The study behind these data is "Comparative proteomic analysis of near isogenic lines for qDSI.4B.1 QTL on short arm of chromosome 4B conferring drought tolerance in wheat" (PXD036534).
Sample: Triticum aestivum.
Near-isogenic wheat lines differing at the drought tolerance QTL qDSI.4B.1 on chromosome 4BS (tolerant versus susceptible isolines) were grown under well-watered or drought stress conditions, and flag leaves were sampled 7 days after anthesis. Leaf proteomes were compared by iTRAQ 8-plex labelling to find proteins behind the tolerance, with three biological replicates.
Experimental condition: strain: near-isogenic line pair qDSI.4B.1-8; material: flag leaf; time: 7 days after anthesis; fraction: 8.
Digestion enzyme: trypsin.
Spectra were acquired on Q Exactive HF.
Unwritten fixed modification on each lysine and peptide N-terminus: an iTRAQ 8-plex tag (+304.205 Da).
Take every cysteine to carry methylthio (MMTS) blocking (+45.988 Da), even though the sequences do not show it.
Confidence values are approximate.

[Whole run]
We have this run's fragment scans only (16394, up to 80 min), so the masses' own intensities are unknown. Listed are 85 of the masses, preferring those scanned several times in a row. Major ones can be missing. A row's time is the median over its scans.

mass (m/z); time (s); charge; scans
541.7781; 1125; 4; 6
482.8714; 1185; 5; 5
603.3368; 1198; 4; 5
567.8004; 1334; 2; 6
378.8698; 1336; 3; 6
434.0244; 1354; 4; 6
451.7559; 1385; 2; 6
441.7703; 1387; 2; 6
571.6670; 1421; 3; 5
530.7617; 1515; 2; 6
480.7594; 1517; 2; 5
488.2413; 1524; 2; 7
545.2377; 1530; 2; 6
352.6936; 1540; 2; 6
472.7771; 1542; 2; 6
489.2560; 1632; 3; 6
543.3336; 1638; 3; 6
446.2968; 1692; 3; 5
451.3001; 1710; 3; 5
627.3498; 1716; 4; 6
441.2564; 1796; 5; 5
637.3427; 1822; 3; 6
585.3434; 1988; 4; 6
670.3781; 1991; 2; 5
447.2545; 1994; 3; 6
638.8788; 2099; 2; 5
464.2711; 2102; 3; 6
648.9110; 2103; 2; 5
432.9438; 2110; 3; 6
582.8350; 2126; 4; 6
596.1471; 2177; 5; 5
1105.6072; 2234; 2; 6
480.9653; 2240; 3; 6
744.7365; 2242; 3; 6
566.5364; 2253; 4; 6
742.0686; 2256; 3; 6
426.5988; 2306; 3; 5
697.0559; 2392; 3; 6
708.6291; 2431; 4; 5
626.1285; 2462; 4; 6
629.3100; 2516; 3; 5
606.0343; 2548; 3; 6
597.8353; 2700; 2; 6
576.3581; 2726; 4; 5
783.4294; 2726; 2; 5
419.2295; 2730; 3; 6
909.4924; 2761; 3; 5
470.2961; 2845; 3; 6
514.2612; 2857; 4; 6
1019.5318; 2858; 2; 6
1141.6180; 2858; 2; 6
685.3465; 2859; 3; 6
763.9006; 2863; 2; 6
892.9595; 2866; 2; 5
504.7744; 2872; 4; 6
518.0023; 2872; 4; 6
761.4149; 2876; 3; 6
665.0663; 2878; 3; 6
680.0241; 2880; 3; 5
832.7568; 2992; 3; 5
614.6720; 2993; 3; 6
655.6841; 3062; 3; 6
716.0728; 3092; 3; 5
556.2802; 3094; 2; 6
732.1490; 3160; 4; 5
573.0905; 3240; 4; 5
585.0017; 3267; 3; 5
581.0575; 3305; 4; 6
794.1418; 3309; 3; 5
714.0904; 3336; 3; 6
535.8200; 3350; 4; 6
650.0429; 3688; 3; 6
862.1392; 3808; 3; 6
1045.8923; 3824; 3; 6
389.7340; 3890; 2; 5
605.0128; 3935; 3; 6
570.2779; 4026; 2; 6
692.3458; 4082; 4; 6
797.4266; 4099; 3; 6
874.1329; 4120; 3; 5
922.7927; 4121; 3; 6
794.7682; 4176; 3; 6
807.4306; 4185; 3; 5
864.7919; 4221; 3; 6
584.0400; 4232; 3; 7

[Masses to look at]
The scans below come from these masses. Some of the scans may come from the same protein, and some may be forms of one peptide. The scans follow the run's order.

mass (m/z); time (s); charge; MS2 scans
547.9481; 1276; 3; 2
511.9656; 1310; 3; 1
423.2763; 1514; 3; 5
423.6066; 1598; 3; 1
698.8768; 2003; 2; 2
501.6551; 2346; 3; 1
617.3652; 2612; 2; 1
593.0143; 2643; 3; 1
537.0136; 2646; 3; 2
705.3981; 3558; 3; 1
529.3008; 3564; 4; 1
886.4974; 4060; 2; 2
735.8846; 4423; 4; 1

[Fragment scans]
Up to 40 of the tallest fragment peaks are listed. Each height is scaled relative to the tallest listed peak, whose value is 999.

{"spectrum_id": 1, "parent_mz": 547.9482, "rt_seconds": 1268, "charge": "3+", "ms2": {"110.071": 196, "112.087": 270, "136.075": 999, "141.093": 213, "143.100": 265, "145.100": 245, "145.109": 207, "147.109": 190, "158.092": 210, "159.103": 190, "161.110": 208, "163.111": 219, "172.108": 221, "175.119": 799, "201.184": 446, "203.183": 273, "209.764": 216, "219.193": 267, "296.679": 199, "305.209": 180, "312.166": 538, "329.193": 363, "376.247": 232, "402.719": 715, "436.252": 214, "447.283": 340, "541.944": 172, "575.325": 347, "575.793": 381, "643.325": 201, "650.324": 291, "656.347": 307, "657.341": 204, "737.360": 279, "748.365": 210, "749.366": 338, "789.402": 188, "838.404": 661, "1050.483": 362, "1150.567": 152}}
Proposed peptide: MRPDTSTGYPGR - near certain
Protein: Fibronectin type III-like domain-containing protein (CFC21_019679, A0A9R1J505)
Peak annotations:
mz,ion
112.09,immonium R-NH3
136.08,immonium Y
158.09,y1-NH3
175.12,y1
296.68,b2²⁺
305.21,whole tag
312.17,y3-NH3
329.19,y3
402.72,b4²⁺
436.25,b1
541.94,p-H2O³⁺
575.33,b2-NH3
575.79,b8²⁺
650.32,y6
737.36,y7
838.40,y8
1050.48,y10

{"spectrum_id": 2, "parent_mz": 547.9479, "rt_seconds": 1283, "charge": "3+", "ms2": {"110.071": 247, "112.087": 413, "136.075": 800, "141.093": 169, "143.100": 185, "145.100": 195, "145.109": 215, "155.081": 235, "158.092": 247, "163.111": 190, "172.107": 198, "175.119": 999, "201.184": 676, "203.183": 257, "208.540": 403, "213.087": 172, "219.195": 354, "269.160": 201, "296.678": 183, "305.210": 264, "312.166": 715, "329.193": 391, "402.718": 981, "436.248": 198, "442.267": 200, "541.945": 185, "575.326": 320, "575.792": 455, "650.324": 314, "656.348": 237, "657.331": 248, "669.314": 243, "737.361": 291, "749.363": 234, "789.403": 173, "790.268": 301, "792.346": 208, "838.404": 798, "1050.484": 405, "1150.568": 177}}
Same precursor as scan 1 and at about the same time. Recurring here: scan 1's b4²⁺, b8²⁺, y1, y3, y6, y7, y8 and y10.
Proposed peptide: MRPDTSTGYPGR - near certain
Protein: Fibronectin type III-like domain-containing protein (CFC21_019679, A0A9R1J505)
Peak annotations:
mz,ion
112.09,immonium R-NH3
136.08,immonium Y
155.08,internal PG
158.09,y1-NH3
175.12,y1
213.09,internal PD
296.68,b2²⁺
305.21,whole tag
312.17,y3-NH3
329.19,y3
402.72,b4²⁺
436.25,b1
541.95,p-H2O³⁺
575.33,b2-NH3
575.79,b8²⁺
650.32,y6
657.33,b9²⁺
737.36,y7
838.40,y8
1050.48,y10
1150.57,b8

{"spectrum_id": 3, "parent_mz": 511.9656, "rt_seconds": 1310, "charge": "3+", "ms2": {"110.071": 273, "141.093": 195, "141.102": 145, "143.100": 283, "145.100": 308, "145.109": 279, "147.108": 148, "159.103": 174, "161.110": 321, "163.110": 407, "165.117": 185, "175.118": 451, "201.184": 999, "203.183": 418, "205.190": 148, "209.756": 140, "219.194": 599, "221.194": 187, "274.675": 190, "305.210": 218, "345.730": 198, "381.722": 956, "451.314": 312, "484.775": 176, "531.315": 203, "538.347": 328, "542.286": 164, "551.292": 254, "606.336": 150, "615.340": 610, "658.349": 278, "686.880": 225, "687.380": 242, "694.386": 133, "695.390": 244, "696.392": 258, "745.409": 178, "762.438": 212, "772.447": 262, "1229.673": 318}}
Proposed peptide: unidentified

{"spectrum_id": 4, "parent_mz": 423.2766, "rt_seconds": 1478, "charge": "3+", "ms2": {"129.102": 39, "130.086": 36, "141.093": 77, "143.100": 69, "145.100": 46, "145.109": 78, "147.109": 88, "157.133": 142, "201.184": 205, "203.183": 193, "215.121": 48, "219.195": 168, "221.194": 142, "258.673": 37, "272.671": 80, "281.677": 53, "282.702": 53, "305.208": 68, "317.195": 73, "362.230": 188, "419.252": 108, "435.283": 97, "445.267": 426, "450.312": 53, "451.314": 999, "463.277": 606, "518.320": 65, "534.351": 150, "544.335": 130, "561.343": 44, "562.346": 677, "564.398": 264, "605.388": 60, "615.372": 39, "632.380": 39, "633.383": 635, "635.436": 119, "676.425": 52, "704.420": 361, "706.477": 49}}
Proposed peptide: VASAALK - likely
Protein: Chaperone protein ClpB1 (LOC123061932, A0A3B6EIZ2), if the peptide is right
Peak annotations:
mz,ion
282.70,y2²⁺
305.21,whole tag
451.31,y1
534.35,a3
544.34,b3-H2O
562.35,b3
564.40,y2
605.39,a4
615.37,b4-H2O
633.38,b4
635.44,y3
676.43,a5
704.42,b5
706.48,y4

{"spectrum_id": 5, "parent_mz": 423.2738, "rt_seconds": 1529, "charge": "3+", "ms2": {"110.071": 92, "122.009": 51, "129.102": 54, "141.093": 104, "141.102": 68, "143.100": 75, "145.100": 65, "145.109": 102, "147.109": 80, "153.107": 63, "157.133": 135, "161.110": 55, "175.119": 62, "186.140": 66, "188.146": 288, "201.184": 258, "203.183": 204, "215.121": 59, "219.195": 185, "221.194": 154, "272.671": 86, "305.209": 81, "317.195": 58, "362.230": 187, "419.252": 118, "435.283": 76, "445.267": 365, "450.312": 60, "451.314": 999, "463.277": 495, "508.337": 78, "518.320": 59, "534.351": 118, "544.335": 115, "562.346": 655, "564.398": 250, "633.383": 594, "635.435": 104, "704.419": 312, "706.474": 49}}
Proposed peptide: VASAALK - toss-up
Protein: Chaperone protein ClpB1 (LOC123061932, A0A3B6EIZ2), if the peptide is right
Peak annotations:
mz,ion
305.21,whole tag
451.31,y1
534.35,a3
544.34,b3-H2O
562.35,b3
564.40,y2
633.38,b4
635.44,y3
704.42,b5
706.47,y4

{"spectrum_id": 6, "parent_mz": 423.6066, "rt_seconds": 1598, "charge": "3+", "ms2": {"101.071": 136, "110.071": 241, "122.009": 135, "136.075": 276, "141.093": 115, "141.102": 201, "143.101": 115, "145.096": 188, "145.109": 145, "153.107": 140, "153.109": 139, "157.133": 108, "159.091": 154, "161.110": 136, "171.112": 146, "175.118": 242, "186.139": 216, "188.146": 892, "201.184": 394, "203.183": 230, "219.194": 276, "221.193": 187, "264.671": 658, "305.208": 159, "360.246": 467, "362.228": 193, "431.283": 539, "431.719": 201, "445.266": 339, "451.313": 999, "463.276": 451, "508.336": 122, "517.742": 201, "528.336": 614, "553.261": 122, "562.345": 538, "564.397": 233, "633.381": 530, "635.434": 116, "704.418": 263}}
Proposed peptide: VASAALK at M+1 - very likely
Protein: Chaperone protein ClpB1 (LOC123061932, A0A3B6EIZ2)
Peak annotations:
mz,ion
305.21,whole tag
451.31,y1
562.35,b3
564.40,y2
633.38,b4
635.43,y3
704.42,b5

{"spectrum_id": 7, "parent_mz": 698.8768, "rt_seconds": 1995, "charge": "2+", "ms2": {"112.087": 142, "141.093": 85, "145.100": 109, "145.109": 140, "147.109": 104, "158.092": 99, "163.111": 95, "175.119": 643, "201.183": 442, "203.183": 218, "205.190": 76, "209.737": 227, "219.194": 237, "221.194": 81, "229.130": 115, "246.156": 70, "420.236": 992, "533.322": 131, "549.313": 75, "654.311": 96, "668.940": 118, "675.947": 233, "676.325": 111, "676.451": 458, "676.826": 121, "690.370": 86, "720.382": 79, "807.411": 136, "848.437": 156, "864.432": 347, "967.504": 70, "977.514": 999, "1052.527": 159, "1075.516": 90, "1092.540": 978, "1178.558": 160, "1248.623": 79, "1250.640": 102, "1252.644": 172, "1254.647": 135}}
Proposed peptide: DIGSGNFGVAR - near certain
Protein: non-specific serine/threonine protein kinase (CFC21_012456, A0A9R1IX62)
Peak annotations:
mz,ion
112.09,immonium R-NH3
158.09,y1-NH3
175.12,y1
229.13,y2-NH3
246.16,y2
420.24,b1
533.32,b2
549.31,y5
690.37,p-NH3²⁺
720.38,y7
807.41,y8
848.44,b6
864.43,y9
977.51,y10
1052.53,b8

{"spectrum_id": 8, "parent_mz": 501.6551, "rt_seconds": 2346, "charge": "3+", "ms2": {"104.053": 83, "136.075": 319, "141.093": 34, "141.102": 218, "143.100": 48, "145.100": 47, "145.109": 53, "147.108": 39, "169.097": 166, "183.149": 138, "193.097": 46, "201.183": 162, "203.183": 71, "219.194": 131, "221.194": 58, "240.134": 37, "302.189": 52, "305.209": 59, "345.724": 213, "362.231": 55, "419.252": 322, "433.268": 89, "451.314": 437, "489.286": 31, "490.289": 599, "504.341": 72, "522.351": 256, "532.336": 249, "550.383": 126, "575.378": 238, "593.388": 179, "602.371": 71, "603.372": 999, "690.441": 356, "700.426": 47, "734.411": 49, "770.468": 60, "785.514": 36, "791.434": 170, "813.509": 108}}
Proposed peptide: GAGIPIPAAK - near certain
Protein: Amine oxidase (CAMPLR22A2D_LOCUS627, A0A9R1EPS7)
Peak annotations:
mz,ion
141.10,internal PA-CO
169.10,internal PA
240.13,internal PAA
305.21,whole tag
345.72,y4²⁺
362.23,b1
433.27,b2
451.31,y1
490.29,b3
504.34,y2-H2O
522.35,y2
575.38,y3-H2O
593.39,y3
603.37,b4
690.44,y4
700.43,b5
785.51,a6
813.51,b6

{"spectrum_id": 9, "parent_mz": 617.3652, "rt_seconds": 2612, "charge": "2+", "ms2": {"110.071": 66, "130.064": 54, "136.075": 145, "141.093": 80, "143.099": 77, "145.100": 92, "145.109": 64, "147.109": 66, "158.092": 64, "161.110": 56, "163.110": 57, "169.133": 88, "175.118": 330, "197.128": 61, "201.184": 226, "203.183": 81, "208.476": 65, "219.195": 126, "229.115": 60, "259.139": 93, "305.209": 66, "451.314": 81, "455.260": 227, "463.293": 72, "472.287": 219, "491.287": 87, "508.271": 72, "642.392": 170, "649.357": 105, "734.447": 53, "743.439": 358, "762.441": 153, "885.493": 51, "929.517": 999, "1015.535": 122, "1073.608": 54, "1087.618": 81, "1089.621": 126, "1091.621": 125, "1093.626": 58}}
Proposed peptide: WTGIPVTR - near certain
Protein: Chaperone protein ClpB1 (LOC123061932, A0A3B6EIZ2)
Peak annotations:
mz,ion
158.09,y1-NH3
175.12,y1
259.14,y2-NH3
305.21,whole tag
455.26,y4-NH3
463.29,a1
472.29,y4
491.29,b1
642.39,y6
649.36,b3
734.45,a4
743.44,y7
762.44,b4

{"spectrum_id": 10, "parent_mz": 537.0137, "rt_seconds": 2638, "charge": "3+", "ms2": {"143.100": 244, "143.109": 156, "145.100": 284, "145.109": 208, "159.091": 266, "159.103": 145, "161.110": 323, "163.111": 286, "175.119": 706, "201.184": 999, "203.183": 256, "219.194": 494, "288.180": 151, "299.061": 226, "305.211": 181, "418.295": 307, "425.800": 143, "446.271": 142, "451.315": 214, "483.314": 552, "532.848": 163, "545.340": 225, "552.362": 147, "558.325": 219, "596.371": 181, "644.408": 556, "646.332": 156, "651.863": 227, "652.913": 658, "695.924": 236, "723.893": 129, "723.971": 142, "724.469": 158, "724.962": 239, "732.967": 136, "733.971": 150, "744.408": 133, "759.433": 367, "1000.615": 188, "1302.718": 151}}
Proposed peptide: LKDVVTAVR - near certain
Protein: Ubiquinol oxidase (LOC123046562, A0A3B6CC83)
Peak annotations:
mz,ion
175.12,y1
305.21,whole tag
418.30,b1
425.80,b2²⁺
446.27,y4
483.31,b3²⁺
532.85,b4²⁺
545.34,y5
596.37,y8²⁺
644.41,y6
759.43,y7

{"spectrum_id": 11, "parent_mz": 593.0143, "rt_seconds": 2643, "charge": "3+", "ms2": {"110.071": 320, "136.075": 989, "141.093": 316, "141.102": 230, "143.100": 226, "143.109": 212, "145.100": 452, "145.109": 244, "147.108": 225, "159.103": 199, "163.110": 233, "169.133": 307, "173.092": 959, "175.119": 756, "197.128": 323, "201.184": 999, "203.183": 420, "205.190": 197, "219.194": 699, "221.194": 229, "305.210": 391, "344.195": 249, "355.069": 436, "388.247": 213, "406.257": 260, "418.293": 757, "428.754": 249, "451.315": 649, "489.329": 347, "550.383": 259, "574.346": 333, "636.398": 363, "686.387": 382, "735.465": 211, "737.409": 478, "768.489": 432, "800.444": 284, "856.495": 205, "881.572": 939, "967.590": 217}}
Proposed peptide: TPAYIAPEVLSRR - likely
Protein: a variant or close relative of non-specific serine/threonine protein kinase (CFC21_012456, A0A9R1IX62), if the peptide is right
Peak annotations:
mz,ion
136.08,immonium Y
175.12,y1
305.21,whole tag
406.26,b1
428.75,y7²⁺
574.35,b3
686.39,y12²⁺
737.41,b4
856.50,y7

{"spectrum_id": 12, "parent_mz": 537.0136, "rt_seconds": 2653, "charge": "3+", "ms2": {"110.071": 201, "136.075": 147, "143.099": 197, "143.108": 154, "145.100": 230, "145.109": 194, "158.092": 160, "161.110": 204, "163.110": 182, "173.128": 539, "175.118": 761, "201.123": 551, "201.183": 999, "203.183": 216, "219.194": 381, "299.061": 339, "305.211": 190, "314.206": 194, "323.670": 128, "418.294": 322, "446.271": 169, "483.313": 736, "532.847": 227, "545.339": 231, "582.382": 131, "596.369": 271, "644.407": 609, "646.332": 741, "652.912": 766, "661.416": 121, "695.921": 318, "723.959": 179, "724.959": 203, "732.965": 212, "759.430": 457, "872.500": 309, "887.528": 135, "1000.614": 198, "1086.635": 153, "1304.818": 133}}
The same precursor as scan 10 and at about the same time. Recurring here: scan 10's b3²⁺, b4²⁺, y1, y4, y5, y6, y7 and y8²⁺.
Proposed peptide: LKDVVTAVR - near certain
Protein: Ubiquinol oxidase (LOC123046562, A0A3B6CC83)
Peak annotations:
mz,ion
158.09,y1-NH3
175.12,y1
305.21,whole tag
418.29,b1
446.27,y4
483.31,b3²⁺
532.85,b4²⁺
545.34,y5
582.38,b5²⁺
596.37,y8²⁺
644.41,y6
759.43,y7

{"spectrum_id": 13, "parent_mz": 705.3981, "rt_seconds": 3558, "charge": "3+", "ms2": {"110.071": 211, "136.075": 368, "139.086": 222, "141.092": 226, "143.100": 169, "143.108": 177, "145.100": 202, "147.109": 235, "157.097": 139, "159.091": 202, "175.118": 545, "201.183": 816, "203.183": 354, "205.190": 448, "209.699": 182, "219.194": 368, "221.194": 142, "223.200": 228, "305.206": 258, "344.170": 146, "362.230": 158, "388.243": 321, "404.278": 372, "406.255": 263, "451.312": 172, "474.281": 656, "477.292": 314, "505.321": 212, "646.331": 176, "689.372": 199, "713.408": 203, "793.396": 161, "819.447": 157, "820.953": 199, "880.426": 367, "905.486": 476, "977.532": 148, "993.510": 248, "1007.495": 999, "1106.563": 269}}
Proposed peptide: TAPDKLSFGDIWR - near certain
Protein: Caleosin (A0A3B6B144)
Peak annotations:
mz,ion
159.09,immonium W
175.12,y1
344.17,y2-NH3
406.26,b1
474.28,y3
477.29,b2
646.33,y5
689.37,b4
713.41,y9²⁺
793.40,y6
819.45,y11²⁺
820.95,b10²⁺
880.43,y7
993.51,y8

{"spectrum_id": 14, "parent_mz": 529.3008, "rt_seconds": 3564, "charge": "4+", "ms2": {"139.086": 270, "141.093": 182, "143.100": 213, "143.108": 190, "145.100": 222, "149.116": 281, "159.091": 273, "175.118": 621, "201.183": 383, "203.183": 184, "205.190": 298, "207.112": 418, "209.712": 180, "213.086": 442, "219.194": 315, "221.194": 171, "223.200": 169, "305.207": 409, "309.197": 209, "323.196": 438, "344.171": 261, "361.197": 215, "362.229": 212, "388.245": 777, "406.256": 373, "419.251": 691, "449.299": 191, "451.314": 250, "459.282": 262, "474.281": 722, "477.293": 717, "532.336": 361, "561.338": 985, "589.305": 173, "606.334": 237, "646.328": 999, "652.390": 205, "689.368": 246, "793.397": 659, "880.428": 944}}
The same neutral mass as scan 13, in a different charge state and at about the same time. Recurring here: that scan's b1, b2, b4, y1, y3, y5, y6 and y7.
Proposed peptide: TAPDKLSFGDIWR - near certain
Protein: Caleosin (A0A3B6B144)
Peak annotations:
mz,ion
159.09,immonium W
175.12,y1
213.09,internal PD
344.17,y2-NH3
361.20,y2
406.26,b1
449.30,a2
459.28,b2-H2O
474.28,y3
477.29,b2
561.34,b5²⁺
589.31,y4
646.33,y5
652.39,b7-H2O²⁺
689.37,b4
793.40,y6
880.43,y7

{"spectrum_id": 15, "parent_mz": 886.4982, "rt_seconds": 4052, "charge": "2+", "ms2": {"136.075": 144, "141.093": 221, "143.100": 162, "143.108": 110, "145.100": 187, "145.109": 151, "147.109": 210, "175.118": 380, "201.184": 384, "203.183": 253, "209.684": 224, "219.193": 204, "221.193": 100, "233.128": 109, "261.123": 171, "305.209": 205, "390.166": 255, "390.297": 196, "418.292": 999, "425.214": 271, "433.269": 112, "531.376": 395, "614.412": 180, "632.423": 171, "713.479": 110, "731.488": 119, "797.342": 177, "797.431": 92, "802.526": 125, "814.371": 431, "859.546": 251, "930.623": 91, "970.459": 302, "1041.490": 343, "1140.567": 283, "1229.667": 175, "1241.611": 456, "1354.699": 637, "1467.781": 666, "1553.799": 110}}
Proposed peptide: LLTVAGVPYEYSR - near certain
Protein: CYTH domain-containing protein (A0A3B6QCN7)
Peak annotations:
mz,ion
136.08,immonium Y
175.12,y1
233.13,internal PY-CO
261.12,internal PY
305.21,whole tag
390.17,internal PYE
390.30,a1
418.29,b1
425.21,y3
531.38,b2
614.41,b3-H2O
632.42,b3
713.48,b4-H2O
731.49,b4
797.34,y6-NH3
802.53,b5
814.37,y6
859.55,b6
970.46,y8
1041.49,y9
1140.57,y10
1241.61,y11
1354.70,y12

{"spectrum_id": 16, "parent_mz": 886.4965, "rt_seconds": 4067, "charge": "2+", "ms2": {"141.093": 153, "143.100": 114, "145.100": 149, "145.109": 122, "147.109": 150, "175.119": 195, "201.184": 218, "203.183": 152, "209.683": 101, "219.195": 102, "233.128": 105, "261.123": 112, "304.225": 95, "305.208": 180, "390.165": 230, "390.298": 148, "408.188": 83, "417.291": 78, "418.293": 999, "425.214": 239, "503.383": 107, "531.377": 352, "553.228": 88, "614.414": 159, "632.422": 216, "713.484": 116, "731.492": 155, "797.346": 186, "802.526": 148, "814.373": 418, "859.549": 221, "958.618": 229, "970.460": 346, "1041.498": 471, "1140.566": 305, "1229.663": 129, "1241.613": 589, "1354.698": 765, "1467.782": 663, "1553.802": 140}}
The same precursor as scan 15 and at about the same time. The peaks in common include that scan's y1, y3, y6, y8, y9, y10, y11 and y12.
Proposed peptide: LLTVAGVPYEYSR - near certain
Protein: CYTH domain-containing protein (A0A3B6QCN7)
Peak annotations:
mz,ion
175.12,y1
233.13,internal PY-CO
261.12,internal PY
390.17,internal PYE
390.30,a1
408.19,y3-NH3
418.29,b1
425.21,y3
503.38,a2
531.38,b2
553.23,internal PYEY
614.41,b3-H2O
632.42,b3
713.48,b4-H2O
731.49,b4
797.35,y6-NH3
802.53,b5
814.37,y6
859.55,b6
958.62,b7
970.46,y8
1041.50,y9
1140.57,y10
1241.61,y11
1354.70,y12

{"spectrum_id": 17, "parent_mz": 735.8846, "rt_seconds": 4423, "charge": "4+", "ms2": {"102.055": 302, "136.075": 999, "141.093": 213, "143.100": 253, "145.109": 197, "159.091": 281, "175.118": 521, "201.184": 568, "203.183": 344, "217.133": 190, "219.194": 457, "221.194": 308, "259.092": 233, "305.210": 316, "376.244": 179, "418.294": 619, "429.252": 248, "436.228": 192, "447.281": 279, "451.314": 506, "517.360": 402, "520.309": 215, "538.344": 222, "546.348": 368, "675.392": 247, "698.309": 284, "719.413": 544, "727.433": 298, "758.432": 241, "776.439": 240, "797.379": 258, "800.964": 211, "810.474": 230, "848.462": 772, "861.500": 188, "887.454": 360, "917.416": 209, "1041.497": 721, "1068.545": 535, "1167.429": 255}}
Proposed peptide: LVSDEYGVGGDKAPFVCLGGFR - near certain
Protein: CYTH domain-containing protein (A0A3B6QCN7)
Peak annotations:
mz,ion
102.06,immonium E
136.08,immonium Y
175.12,y1
305.21,whole tag
418.29,b1
436.23,y4
517.36,b2
698.31,y6
719.41,b4
797.38,y7
848.46,b5
887.45,y14²⁺
1041.50,y9
1068.55,b7

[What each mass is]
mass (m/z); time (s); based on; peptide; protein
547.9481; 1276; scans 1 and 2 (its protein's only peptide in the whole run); MRPDTSTGYPGR; Fibronectin type III-like domain-containing protein (A0A9R1J505) (rests on one peptide)
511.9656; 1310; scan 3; unassigned; -
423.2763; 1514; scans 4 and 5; VASAALK (uncertain); Chaperone protein ClpB1 (A0A3B6EIZ2), if the peptide is right
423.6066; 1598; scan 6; VASAALK at M+1; Chaperone protein ClpB1 (A0A3B6EIZ2)
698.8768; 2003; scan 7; DIGSGNFGVAR; non-specific serine/threonine protein kinase (A0A9R1IX62)
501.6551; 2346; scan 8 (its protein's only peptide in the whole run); GAGIPIPAAK; Amine oxidase (A0A9R1EPS7) (rests on one peptide)
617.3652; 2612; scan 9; WTGIPVTR; Chaperone protein ClpB1 (A0A3B6EIZ2)
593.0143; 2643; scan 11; TPAYIAPEVLSRR (uncertain); a variant or close relative of non-specific serine/threonine protein kinase (A0A9R1IX62), if the peptide is right
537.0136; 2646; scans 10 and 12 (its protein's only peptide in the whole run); LKDVVTAVR; Ubiquinol oxidase (A0A3B6CC83) (rests on one peptide)
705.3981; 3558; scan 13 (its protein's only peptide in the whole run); TAPDKLSFGDIWR; Caleosin (A0A3B6B144) (rests on one peptide)
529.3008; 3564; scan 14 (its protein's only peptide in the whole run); TAPDKLSFGDIWR; Caleosin (A0A3B6B144) (rests on one peptide)
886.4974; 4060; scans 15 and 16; LLTVAGVPYEYSR; CYTH domain-containing protein (A0A3B6QCN7)
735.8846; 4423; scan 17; LVSDEYGVGGDKAPFVCLGGFR; CYTH domain-containing protein (A0A3B6QCN7)

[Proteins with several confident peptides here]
- Scans 6 and 9: 2 peptides of Chaperone protein ClpB1 (LOC123061932, A0A3B6EIZ2). These scans cover residues 67-73 and 545-552 of its 913 residues. Scans 4 and 5 may belong here too.
- Scans 15, 16 and 17: 2 peptides of CYTH domain-containing protein (A0A3B6QCN7). These scans cover residues 115-136 and 186-198 of its 212 residues.